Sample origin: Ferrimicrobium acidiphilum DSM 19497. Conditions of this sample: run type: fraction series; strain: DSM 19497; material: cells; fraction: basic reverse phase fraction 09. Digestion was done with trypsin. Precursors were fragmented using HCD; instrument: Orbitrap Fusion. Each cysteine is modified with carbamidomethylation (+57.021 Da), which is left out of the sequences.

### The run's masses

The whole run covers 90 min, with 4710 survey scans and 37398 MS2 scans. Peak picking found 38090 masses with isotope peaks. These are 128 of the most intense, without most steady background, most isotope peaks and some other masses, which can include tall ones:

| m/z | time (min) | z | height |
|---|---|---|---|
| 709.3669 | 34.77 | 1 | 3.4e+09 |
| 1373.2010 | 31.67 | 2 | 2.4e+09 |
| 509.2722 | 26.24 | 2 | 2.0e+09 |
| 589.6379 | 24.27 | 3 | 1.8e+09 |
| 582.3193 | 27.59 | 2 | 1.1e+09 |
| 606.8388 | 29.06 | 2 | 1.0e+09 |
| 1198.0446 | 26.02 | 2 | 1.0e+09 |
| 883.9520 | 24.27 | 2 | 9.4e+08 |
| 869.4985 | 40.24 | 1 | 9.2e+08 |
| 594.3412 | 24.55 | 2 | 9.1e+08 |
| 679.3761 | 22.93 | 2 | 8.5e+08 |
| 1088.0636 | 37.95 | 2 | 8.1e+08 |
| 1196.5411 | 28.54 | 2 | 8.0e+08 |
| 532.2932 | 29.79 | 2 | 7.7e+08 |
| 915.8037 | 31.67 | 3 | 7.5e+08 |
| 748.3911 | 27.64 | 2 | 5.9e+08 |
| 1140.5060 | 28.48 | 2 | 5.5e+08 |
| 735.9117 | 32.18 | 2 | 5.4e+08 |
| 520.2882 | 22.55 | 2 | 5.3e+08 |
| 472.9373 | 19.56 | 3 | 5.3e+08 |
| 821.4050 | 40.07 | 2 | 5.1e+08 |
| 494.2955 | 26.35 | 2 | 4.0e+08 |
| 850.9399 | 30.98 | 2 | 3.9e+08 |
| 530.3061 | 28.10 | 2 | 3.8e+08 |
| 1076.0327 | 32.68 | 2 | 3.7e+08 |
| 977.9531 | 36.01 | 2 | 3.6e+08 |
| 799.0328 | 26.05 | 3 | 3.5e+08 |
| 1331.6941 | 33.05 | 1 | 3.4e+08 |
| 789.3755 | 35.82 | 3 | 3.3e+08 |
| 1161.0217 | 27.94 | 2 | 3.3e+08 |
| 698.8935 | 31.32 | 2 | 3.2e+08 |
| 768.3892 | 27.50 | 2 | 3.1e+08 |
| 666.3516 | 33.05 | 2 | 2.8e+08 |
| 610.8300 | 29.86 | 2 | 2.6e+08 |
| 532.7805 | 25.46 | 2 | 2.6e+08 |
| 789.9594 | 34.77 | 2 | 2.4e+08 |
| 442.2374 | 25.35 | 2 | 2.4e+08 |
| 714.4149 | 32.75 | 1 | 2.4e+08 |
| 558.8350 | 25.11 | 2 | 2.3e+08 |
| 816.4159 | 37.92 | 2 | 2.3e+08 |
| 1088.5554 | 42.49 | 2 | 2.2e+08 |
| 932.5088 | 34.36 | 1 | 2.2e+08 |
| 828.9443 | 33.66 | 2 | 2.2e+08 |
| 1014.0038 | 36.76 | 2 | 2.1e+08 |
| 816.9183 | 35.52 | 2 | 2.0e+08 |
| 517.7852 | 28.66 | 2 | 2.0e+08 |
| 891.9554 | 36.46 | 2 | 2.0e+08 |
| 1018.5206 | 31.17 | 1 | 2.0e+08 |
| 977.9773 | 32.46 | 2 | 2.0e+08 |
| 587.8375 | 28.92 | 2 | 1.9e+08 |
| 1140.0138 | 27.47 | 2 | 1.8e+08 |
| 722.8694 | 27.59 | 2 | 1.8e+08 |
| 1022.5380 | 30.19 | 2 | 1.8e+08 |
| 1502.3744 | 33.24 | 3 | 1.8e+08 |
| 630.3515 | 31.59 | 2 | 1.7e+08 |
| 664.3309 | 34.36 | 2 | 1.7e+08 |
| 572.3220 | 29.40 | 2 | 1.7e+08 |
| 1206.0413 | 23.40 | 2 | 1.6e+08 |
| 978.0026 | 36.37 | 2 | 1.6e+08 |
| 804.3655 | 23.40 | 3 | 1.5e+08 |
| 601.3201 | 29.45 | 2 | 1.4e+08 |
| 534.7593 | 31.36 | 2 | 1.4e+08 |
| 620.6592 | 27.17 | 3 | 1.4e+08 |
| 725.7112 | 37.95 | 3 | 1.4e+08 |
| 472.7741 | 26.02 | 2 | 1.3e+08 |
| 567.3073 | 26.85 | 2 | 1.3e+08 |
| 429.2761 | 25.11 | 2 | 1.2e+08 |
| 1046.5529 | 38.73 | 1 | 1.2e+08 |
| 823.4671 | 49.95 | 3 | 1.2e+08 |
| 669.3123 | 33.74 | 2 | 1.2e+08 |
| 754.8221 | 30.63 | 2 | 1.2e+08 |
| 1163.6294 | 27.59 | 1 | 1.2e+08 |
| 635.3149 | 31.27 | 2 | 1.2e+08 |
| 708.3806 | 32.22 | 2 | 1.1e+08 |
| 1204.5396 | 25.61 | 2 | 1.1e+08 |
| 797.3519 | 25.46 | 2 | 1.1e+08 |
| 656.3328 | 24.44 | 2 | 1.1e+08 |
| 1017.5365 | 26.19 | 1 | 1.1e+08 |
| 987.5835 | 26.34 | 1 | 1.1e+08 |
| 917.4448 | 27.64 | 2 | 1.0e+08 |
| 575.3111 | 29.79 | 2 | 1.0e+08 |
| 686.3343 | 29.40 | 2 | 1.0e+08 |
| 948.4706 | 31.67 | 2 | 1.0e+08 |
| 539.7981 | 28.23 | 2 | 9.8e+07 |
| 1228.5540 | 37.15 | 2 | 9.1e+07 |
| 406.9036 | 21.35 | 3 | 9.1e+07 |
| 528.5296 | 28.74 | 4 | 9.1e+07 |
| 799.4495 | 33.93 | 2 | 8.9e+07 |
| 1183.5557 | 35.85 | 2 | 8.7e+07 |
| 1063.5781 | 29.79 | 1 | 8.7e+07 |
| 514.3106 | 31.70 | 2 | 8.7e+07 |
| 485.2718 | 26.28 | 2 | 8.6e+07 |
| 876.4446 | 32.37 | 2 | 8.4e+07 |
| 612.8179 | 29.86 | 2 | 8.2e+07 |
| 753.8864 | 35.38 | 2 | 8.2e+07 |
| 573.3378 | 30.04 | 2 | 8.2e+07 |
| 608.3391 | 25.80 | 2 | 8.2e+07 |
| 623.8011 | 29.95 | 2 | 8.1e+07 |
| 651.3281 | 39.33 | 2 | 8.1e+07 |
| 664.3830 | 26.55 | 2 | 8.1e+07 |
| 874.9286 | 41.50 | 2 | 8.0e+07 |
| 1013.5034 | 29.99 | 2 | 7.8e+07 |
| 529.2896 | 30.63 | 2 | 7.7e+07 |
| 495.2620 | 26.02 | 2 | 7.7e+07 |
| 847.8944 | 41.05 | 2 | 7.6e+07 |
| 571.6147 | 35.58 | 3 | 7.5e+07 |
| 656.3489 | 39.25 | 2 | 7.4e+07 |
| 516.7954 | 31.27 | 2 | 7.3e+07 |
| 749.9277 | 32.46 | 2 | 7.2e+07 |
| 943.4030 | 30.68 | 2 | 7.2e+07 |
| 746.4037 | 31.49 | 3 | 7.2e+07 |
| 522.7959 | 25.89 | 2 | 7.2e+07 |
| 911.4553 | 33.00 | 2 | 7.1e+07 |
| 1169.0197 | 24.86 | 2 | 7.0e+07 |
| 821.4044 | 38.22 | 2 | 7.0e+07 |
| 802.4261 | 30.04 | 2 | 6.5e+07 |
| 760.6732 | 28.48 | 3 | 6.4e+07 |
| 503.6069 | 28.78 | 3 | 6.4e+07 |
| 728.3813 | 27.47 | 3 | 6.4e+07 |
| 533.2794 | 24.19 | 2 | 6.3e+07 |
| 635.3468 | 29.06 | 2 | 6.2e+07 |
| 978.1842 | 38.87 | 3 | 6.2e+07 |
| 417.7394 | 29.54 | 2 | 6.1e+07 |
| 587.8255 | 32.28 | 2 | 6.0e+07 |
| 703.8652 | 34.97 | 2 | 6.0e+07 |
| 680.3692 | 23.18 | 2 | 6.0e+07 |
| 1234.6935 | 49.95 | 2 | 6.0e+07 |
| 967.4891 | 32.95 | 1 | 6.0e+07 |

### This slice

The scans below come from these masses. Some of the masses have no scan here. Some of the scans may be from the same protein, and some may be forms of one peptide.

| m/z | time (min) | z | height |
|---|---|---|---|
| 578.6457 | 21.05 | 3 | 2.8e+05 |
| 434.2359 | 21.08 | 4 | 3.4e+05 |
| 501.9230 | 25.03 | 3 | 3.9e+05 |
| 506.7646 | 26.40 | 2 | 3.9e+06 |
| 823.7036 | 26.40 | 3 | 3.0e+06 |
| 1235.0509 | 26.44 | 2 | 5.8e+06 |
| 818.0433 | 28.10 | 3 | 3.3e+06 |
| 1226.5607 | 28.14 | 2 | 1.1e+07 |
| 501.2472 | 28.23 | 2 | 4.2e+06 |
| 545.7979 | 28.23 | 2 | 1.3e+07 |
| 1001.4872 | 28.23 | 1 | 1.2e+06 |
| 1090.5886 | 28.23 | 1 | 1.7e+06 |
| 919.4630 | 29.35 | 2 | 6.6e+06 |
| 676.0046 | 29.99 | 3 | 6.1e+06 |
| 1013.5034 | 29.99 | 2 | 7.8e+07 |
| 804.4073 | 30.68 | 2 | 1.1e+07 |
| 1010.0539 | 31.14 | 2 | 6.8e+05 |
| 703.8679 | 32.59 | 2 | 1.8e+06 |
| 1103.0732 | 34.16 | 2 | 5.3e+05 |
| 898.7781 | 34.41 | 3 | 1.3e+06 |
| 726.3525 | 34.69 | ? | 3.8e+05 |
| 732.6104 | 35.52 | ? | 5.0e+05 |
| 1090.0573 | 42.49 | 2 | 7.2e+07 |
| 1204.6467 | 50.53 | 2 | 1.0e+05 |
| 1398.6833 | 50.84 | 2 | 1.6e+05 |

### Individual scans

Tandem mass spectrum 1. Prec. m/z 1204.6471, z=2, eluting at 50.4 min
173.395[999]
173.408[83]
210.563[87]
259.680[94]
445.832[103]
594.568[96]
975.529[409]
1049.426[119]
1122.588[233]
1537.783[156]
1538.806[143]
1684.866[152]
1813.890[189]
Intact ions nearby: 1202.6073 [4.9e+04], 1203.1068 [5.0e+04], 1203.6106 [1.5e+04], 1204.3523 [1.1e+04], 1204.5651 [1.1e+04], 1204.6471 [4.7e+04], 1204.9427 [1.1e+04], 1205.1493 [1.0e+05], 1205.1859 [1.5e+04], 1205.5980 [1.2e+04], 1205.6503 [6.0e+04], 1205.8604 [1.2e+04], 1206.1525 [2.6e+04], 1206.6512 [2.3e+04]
Annotated peaks: [(975.529, "y8+"), (1122.588, "y9+"), (1537.783, "y13+"), (1684.866, "y14+"), (1813.890, "y15+")]
Proposed sequence: VLTPAIEFTSNLFPYLVQAER
Match probability: 90%

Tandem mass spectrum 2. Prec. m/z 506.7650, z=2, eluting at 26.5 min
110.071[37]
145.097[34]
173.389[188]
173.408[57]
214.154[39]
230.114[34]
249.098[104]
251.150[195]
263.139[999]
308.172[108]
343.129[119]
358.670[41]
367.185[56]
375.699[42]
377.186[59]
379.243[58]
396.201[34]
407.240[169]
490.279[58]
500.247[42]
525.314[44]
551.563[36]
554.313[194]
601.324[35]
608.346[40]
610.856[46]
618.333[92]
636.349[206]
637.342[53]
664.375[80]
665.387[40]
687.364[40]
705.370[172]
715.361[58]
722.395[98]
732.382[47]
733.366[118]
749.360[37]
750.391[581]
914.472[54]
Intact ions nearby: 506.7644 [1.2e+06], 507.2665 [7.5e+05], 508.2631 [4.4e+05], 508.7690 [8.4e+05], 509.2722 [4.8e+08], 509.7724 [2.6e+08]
Annotated peaks: [(263.139, "y2+"), (377.186, "y3+"), (251.150, "b2+"), (308.172, "b3+"), (407.240, "b4+"), (636.349, "b6+"), (750.391, "b7+"), (375.699, "b7++"), (490.279, "b5-H2O+"), (618.333, "b6-H2O+"), (732.382, "b7-H2O+"), (733.366, "b7-NH3+"), (367.185, "b7-NH3++"), (379.243, "a4+"), (722.395, "a7+"), (230.114, "TQ internal"), (110.071, "H immonium")]
Proposed sequence: LHGVTQNPF
Match probability: 99%

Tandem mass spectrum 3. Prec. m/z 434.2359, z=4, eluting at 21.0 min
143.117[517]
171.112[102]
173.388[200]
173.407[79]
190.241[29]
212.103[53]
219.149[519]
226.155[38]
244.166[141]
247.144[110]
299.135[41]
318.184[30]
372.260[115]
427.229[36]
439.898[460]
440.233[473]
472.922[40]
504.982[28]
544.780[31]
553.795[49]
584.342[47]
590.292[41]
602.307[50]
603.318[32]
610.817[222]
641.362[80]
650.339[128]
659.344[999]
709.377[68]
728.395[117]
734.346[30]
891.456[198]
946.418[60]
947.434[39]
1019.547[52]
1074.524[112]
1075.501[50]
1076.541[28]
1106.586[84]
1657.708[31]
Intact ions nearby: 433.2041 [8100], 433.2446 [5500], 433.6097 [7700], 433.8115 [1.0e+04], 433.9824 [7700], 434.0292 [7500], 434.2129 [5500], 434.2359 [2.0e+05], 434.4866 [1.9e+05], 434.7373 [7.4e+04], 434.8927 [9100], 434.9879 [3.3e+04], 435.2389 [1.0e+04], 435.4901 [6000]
Annotated peaks: [(244.166, "y2+"), (372.260, "y3+"), (584.342, "y5+"), (641.362, "y6+"), (728.395, "y7+"), (891.456, "y8+"), (1019.547, "y9+"), (1106.586, "y10+"), (553.795, "y10++"), (610.817, "y11++"), (659.344, "y12++"), (439.898, "y12+++"), (472.922, "y13+++"), (171.112, "b2+"), (318.184, "b3+"), (226.155, "y2-H2O+"), (602.307, "y11-NH3++"), (650.339, "y12-H2O++"), (1076.541, "b10-NH3+"), (143.117, "a2+"), (212.103, "PN internal"), (219.149, "VF-CO internal"), (247.144, "VF internal"), (299.135, "PNS internal"), (427.229, "PNSK internal"), (590.292, "PNSKY internal"), (440.233, "y12+++ isotope")]
Proposed sequence: AVFVPNSKYSGPDKPK
Match probability: 99%

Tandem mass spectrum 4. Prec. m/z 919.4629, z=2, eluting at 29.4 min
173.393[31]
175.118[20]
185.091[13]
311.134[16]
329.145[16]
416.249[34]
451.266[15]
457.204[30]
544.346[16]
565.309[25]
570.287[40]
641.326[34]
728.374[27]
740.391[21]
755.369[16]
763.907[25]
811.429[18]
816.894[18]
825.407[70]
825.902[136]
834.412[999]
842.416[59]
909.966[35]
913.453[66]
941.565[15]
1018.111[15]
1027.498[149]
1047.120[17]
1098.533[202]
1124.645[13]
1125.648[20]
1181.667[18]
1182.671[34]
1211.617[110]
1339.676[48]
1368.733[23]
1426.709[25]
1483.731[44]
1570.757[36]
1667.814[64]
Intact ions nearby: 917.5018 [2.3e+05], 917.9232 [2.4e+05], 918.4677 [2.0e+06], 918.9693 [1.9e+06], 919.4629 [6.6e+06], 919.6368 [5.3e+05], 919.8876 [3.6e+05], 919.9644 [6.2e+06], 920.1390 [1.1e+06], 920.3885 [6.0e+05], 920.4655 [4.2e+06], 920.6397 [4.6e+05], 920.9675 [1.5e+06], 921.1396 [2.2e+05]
Annotated peaks: [(175.118, "y1+"), (451.266, "y3+"), (565.309, "y4+"), (728.374, "y5+"), (842.416, "y6+"), (913.453, "y7+"), (1027.498, "y8+"), (1098.533, "y9+"), (1211.617, "y10+"), (1339.676, "y11+"), (1426.709, "y12+"), (1483.731, "y13+"), (1570.757, "y14+"), (1667.814, "y15+"), (834.412, "y15++"), (740.391, "b8+"), (811.429, "b9+"), (825.407, "y15-H2O++"), (825.902, "y15-NH3++"), (185.091, "PS internal"), (329.145, "PSGS internal"), (457.204, "PSGSQ internal"), (570.287, "PSGSQL internal")]
Proposed sequence: AVPSGSQLANANYNYIR
Match probability: 99%

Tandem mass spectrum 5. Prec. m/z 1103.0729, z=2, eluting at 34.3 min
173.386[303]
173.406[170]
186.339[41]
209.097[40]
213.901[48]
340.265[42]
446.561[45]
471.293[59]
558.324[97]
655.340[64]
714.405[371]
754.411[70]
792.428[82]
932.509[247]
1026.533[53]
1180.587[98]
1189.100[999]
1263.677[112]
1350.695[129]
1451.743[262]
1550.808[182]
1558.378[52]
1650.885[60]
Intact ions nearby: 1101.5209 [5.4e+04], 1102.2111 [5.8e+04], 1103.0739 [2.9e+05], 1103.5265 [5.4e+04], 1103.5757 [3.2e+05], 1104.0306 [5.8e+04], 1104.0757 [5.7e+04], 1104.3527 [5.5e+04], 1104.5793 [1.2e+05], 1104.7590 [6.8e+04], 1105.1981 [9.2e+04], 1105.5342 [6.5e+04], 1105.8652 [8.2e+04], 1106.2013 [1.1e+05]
Annotated peaks: [(471.293, "y4+"), (558.324, "y5+"), (792.428, "y7+"), (1350.695, "y13+"), (1451.743, "y14+"), (1550.808, "y15+"), (655.340, "b7+"), (754.411, "b8+")]
Proposed sequence: GDLAAQVVTSN[Deamidated]GTVVAYSPNLK
Match probability: 80%

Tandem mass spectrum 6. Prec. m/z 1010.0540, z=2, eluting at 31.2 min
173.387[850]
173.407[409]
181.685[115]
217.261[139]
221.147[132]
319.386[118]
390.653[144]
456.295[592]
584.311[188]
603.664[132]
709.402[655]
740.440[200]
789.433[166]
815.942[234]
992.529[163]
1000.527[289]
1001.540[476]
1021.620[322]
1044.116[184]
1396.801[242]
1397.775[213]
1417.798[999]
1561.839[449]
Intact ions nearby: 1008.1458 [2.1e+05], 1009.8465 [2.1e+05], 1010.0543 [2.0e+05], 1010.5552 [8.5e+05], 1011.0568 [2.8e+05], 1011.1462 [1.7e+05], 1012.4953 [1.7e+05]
Annotated peaks: [(456.295, "y4+"), (740.440, "y7+"), (1021.620, "y10+"), (1417.798, "y14+"), (709.402, "y14++"), (1561.839, "y16+"), (584.311, "b7-H2O+"), (1001.540, "parent-NH3++")]
Proposed sequence: TTLAAGSPGQNPAINAVPAIR
Match probability: 90%

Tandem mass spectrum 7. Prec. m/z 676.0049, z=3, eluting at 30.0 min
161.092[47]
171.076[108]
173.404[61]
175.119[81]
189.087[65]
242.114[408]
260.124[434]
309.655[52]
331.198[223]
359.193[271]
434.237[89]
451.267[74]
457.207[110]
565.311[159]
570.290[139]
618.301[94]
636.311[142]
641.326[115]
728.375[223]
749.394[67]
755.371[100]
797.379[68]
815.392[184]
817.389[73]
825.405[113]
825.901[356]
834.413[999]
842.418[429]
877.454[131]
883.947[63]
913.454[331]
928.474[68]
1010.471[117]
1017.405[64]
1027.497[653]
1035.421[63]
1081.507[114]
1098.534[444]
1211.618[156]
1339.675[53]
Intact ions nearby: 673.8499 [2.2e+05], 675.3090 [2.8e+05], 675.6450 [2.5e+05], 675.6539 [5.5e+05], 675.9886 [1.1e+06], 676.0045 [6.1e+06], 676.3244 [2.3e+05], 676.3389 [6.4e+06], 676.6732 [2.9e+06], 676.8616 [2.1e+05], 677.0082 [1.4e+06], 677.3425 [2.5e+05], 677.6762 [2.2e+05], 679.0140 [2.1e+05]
Against scan 4, the neutral mass is about 188.08 Da heavier. The peaks in common include scan 4's y5+, y6+, y7+, y8+, y9+, y10+, y11+ and y15++. Shifted by that mass: scan 4's b8+ to 928.474 (b10+ here).
Annotated peaks: [(175.119, "y1+"), (451.267, "y3+"), (565.311, "y4+"), (728.375, "y5+"), (842.418, "y6+"), (913.454, "y7+"), (1027.497, "y8+"), (1098.534, "y9+"), (1211.618, "y10+"), (1339.675, "y11+"), (834.413, "y15++"), (883.947, "y16++"), (189.087, "b2+"), (260.124, "b3+"), (359.193, "b4+"), (815.392, "b9+"), (928.474, "b10+"), (434.237, "y3-NH3+"), (1010.471, "y8-NH3+"), (1081.507, "y9-NH3+"), (825.901, "y15-NH3++"), (171.076, "b2-H2O+"), (242.114, "b3-H2O+"), (797.379, "b9-H2O+"), (161.092, "a2+"), (331.198, "a4+"), (457.207, "PSGSQ internal"), (570.290, "PSGSQL internal")]
Proposed sequence: TSAVPSGSQLANANYNYIR
Match probability: 99%

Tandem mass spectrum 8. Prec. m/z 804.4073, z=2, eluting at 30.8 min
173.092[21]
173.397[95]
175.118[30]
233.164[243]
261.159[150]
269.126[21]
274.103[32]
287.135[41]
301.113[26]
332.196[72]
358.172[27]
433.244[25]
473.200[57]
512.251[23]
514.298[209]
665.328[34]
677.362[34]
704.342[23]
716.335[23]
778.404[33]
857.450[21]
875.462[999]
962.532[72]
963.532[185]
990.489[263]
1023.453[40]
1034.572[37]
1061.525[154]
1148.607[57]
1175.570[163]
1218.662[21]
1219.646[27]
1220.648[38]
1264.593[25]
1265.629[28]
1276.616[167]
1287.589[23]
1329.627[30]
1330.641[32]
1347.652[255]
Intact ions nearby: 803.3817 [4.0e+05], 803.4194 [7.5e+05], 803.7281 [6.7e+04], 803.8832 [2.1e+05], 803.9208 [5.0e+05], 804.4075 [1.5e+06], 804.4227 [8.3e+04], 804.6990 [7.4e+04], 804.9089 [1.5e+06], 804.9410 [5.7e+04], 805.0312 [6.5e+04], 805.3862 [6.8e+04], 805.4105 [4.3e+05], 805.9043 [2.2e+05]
Annotated peaks: [(175.118, "y1+"), (514.298, "y4+"), (677.362, "y5+"), (778.404, "y6+"), (875.462, "y7+"), (990.489, "y8+"), (1061.525, "y9+"), (1175.570, "y10+"), (1276.616, "y11+"), (1347.652, "y12+"), (261.159, "b2+"), (332.196, "b3+"), (433.244, "b4+"), (287.135, "y2-NH3+"), (857.450, "y7-H2O+"), (665.328, "y12-H2O++"), (233.164, "a2+"), (173.092, "AT internal"), (301.113, "NAD internal"), (358.172, "ATNA internal")]
Proposed sequence: FIATNADPTYPLER
Match probability: 99%

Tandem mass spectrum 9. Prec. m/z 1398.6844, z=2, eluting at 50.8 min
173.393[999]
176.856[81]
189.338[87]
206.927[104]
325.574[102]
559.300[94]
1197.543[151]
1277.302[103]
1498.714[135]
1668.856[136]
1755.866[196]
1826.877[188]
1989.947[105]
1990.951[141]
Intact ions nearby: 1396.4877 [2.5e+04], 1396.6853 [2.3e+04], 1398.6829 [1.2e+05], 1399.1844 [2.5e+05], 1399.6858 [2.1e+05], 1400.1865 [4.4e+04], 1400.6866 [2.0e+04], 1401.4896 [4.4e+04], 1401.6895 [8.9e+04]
Annotated peaks: [(1197.543, "y12+"), (1498.714, "y15+"), (1668.856, "y17+"), (1755.866, "y18+"), (1826.877, "y19+"), (1989.947, "y20+"), (1990.951, "y20+ isotope")]
Proposed sequence: TLTFNMVYASGLTSLSQEMGAFASAAK
Match probability: 60%

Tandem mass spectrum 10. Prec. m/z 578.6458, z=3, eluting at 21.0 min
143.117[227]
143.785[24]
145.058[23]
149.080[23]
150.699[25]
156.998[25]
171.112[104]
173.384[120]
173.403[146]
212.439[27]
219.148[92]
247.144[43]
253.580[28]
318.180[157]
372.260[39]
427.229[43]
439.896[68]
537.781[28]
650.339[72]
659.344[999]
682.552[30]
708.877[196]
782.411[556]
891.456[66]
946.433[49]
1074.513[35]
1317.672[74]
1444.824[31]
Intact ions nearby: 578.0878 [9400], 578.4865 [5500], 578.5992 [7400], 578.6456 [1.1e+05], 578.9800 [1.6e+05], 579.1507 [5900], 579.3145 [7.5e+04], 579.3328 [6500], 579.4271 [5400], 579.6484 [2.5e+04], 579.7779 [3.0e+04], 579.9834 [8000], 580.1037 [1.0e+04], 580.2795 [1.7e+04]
Same neutral mass as scan 3, in a different charge state and at about the same time. The peaks in common include scan 3's b2+, b3+, y3+, y8+ and y12++.
Annotated peaks: [(372.260, "y3+"), (891.456, "y8+"), (1317.672, "y12+"), (659.344, "y12++"), (708.877, "y13++"), (782.411, "y14++"), (171.112, "b2+"), (318.180, "b3+"), (650.339, "y12-H2O++"), (143.117, "a2+"), (219.148, "VF-CO internal"), (247.144, "VF internal"), (427.229, "PNSK internal")]
Proposed sequence: AVFVPNSKYSGPDKPK
Match probability: 90%

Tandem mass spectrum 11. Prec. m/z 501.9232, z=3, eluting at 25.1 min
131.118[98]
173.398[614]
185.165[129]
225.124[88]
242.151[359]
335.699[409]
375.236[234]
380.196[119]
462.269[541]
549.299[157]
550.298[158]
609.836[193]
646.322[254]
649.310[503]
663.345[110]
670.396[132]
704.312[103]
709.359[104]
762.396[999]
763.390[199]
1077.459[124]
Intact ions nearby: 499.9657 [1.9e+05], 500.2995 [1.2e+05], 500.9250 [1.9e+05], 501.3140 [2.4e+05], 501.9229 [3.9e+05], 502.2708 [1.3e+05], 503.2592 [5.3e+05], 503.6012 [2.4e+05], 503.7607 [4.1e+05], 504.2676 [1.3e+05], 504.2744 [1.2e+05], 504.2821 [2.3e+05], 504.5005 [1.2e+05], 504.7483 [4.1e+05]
Annotated peaks: [(375.236, "y3+"), (462.269, "y4+"), (549.299, "y5+"), (663.345, "y6+"), (380.196, "b3+"), (646.322, "y6-NH3+"), (225.124, "b2-H2O+")]
Proposed sequence: ELHFVTNNSSLSR
Match probability: 90%

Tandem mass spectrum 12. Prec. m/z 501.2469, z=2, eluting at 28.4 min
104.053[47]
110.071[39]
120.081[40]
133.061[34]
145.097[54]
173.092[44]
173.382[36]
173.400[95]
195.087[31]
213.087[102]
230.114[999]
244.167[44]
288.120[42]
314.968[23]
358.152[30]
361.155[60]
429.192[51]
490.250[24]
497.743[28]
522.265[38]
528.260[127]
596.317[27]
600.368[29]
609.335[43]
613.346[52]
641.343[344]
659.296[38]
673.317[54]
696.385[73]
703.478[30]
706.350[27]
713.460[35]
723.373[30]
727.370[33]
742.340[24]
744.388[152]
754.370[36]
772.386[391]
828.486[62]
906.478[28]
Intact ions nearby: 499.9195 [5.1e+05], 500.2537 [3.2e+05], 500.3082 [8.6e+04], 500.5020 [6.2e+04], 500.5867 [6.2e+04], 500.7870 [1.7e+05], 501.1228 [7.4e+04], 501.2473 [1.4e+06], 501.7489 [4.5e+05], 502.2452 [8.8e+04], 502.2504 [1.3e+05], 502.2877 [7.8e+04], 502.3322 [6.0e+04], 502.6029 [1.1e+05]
Annotated peaks: [(133.061, "y1+"), (230.114, "y2+"), (361.155, "y3+"), (195.087, "b2+"), (358.152, "b3+"), (429.192, "b4+"), (528.260, "b5+"), (641.343, "b6+"), (772.386, "b7+"), (213.087, "y2-NH3+"), (754.370, "b7-H2O+"), (613.346, "a6+"), (744.388, "a7+"), (104.053, "M immonium"), (110.071, "H immonium")]
Proposed sequence: HGYAVLMPN
Match probability: 99%

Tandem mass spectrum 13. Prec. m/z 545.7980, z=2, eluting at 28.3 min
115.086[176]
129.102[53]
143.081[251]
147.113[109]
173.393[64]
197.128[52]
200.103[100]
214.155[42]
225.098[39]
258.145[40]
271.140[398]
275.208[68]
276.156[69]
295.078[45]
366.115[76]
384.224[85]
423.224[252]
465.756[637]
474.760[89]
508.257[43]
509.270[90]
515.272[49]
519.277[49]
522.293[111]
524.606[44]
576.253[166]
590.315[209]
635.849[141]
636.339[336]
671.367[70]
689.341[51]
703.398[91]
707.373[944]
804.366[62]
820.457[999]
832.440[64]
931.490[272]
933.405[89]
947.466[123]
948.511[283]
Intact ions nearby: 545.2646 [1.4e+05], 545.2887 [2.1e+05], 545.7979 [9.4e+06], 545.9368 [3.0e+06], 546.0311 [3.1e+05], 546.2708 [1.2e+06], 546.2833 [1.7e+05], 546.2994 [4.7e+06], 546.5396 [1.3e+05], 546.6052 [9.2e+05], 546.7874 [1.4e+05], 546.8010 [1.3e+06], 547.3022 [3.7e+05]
Annotated peaks: [(147.113, "y1+"), (276.156, "y2+"), (423.224, "y3+"), (522.293, "y4+"), (636.339, "y5+"), (707.373, "y6+"), (820.457, "y7+"), (948.511, "y8+"), (474.760, "y8++"), (143.081, "b2+"), (271.140, "b3+"), (384.224, "b4+"), (129.102, "y1-H2O+"), (258.145, "y2-H2O+"), (931.490, "y8-NH3+"), (115.086, "a2+"), (200.103, "AQ internal")]
Proposed sequence: AAQLANVFQ[Deamidated]K
Match probability: 99%

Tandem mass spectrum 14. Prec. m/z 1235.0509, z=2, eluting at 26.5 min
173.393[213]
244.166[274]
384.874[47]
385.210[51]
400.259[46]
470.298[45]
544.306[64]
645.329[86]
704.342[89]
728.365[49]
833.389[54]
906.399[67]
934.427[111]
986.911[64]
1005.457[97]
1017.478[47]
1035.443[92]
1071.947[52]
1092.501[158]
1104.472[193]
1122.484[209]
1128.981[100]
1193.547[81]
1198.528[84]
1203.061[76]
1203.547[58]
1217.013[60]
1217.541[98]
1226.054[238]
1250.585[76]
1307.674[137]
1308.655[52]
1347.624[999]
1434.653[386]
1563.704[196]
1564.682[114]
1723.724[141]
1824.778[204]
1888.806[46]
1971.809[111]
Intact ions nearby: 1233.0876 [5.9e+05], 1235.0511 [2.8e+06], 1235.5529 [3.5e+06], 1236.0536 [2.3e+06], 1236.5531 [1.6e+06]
Annotated peaks: [(244.166, "y2+"), (400.259, "y4+"), (544.306, "y6+"), (704.342, "y7+"), (833.389, "y8+"), (934.427, "y9+"), (1005.457, "y10+"), (1092.501, "y11+"), (1193.547, "y12+"), (1250.585, "y13+"), (1347.624, "y14+"), (1434.653, "y15+"), (1563.704, "y16+"), (1723.724, "y17+"), (1824.778, "y18+"), (1971.809, "y19+"), (1128.981, "y22++"), (385.210, "b4+"), (645.329, "b6+"), (906.399, "b8+"), (1035.443, "b9+"), (1122.484, "b10+"), (728.365, "b7-H2O+"), (1104.472, "b10-H2O+"), (1203.061, "parent-CH4SO++"), (1226.054, "parent-H2O++")]
Proposed sequence: IVN[Deamidated]GIM[Oxidation]TCESPGTSATECGSGVPK
Match probability: 95%

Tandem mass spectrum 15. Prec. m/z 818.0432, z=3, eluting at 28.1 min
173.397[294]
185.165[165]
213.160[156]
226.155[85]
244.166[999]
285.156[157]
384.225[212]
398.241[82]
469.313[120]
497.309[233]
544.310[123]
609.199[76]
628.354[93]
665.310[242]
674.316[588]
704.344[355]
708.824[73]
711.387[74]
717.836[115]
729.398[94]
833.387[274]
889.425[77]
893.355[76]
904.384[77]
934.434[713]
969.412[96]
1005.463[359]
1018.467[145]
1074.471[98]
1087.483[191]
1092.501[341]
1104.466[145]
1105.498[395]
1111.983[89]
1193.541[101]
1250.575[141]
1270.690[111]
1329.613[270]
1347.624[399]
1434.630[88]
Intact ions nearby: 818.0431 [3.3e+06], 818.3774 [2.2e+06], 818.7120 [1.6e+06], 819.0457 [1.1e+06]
Compared with scan 14, the neutral mass is about 16.98 Da lighter. Shared peaks include scan 14's y8+, y9+, y10+, y11+, y12+, y13+, y14+ and y15+. Shifted by that mass: that scan's b6+ to 628.354, b8+ to 889.425, b9+ to 1018.467, b10+ to 1105.498.
Annotated peaks: [(244.166, "y2+"), (544.310, "y6+"), (704.344, "y7+"), (833.387, "y8+"), (934.434, "y9+"), (1005.463, "y10+"), (1092.501, "y11+"), (1193.541, "y12+"), (1250.575, "y13+"), (1347.624, "y14+"), (674.316, "y14++"), (1434.630, "y15+"), (717.836, "y15++"), (213.160, "b2+"), (384.225, "b4+"), (497.309, "b5+"), (628.354, "b6+"), (729.398, "b7+"), (889.425, "b8+"), (1018.467, "b9+"), (1105.498, "b10+"), (226.155, "y2-H2O+"), (1074.471, "y11-H2O+"), (1329.613, "y14-H2O+"), (665.310, "y14-H2O++"), (708.824, "y15-H2O++"), (904.384, "y18-NH3++"), (969.412, "y19-H2O++"), (1111.983, "y22-NH3++"), (711.387, "b7-H2O+"), (1087.483, "b10-H2O+"), (185.165, "a2+"), (469.313, "a5+"), (285.156, "NGI internal")]
Proposed sequence: IVNGIMTCESPGTSATECGSGVPK
Match probability: 99%

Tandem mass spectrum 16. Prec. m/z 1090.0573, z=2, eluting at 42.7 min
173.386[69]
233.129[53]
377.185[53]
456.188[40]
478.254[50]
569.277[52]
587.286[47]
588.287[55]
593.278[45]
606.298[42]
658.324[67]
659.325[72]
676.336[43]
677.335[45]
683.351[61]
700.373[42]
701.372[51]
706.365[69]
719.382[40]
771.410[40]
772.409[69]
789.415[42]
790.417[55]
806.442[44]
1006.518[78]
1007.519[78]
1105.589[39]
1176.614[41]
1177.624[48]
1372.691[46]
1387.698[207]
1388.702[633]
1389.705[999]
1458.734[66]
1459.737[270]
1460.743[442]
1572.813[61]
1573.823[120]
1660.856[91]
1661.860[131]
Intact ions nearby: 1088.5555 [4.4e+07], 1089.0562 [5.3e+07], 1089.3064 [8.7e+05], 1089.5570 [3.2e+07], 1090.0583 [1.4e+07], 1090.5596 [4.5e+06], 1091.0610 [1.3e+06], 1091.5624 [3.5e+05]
Annotated peaks: [(1460.743, "y13+"), (1661.860, "y15+")]
Proposed sequence: LAVTMNSMLARLDASAEQQK with an M+2 precursor
Match probability: 45%
Competing matches: MPNEHTPVVIRWICRNR with an M+1 precursor, probability 10%

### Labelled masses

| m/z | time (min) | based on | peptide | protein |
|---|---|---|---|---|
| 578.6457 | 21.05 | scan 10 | AVFVPNSKYSGPDKPK | Bacterial extracellular solute-binding protein (A0A0D8FVB3) |
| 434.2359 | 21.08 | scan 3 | AVFVPNSKYSGPDKPK | Bacterial extracellular solute-binding protein (A0A0D8FVB3) |
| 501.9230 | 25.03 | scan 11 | ELHFVTNNSSLSR | yutF |
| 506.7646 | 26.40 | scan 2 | LHGVTQNPF | Bacterial extracellular solute-binding protein (A0A0D8FVB3) |
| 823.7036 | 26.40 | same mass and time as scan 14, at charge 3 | IVN[Deamidated]GIM[Oxidation]TCESPGTSATECGSGVPK | Bacterial extracellular solute-binding protein (A0A0D8FVB3) |
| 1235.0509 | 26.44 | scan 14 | IVN[Deamidated]GIM[Oxidation]TCESPGTSATECGSGVPK | Bacterial extracellular solute-binding protein (A0A0D8FVB3) |
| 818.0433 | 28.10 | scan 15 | IVNGIMTCESPGTSATECGSGVPK | Bacterial extracellular solute-binding protein (A0A0D8FVB3) |
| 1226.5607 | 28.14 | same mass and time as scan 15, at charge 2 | IVNGIMTCESPGTSATECGSGVPK | Bacterial extracellular solute-binding protein (A0A0D8FVB3) |
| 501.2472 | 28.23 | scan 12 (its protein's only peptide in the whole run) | HGYAVLMPN | clcD2 (rests on one peptide) |
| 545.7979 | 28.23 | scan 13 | AAQLANVFQ[Deamidated]K | mmpL8 |
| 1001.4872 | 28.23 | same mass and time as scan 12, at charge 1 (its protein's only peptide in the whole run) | HGYAVLMPN | clcD2 (rests on one peptide) |
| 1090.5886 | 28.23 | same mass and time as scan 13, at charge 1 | AAQLANVFQ[Deamidated]K | mmpL8 |
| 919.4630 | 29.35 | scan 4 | AVPSGSQLANANYNYIR | Uncharacterized protein (A0A0D8FVY4) |
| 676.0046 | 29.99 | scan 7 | TSAVPSGSQLANANYNYIR | Uncharacterized protein (A0A0D8FVY4) |
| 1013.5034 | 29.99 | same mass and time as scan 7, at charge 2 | TSAVPSGSQLANANYNYIR | Uncharacterized protein (A0A0D8FVY4) |
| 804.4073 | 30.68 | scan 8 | FIATNADPTYPLER | yutF |
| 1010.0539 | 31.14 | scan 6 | TTLAAGSPGQNPAINAVPAIR | mmpL8 |
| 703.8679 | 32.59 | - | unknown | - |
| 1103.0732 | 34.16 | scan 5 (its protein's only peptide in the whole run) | GDLAAQVVTSN[Deamidated]GTVVAYSPNLK (uncertain) | arlS1, if the peptide is right (rests on one peptide) |
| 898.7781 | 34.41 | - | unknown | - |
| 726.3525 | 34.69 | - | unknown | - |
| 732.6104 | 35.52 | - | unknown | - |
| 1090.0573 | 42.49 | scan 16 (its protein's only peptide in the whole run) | LAVTMNSMLARLDASAEQQK with an M+2 precursor (only a guess) | arlS1, if the peptide is right (rests on one peptide) |
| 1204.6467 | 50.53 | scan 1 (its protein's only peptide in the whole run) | VLTPAIEFTSNLFPYLVQAER | csd2 (rests on one peptide) |
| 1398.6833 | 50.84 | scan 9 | TLTFNMVYASGLTSLSQEMGAFASAAK (uncertain) | Bacterial extracellular solute-binding protein (A0A0D8FVB3), if the peptide is right |

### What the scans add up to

- Scans 2, 3, 10, 14 and 15: 3 peptides of Bacterial extracellular solute-binding protein (FEAC_09250, A0A0D8FVB3). These scans cover residues 263-278, 421-444 and 592-600 of its 612 residues. Scan 9 may belong here too.
- Scans 4 and 7: 2 peptides of Uncharacterized protein (FEAC_18960, A0A0D8FVY4). These scans cover residues 597-615 of its 954 residues.
- Scans 6 and 13: 2 peptides of Membrane transport protein mmpL8 (mmpL8, A0A0D8FY34). These scans cover residues 58-67 and 522-542 of its 782 residues.
- Scans 8 and 11: 2 peptides of Putative hydrolase YutF (yutF, A0A0D8FXI2). These scans cover residues 34-46 and 142-155 of its 252 residues.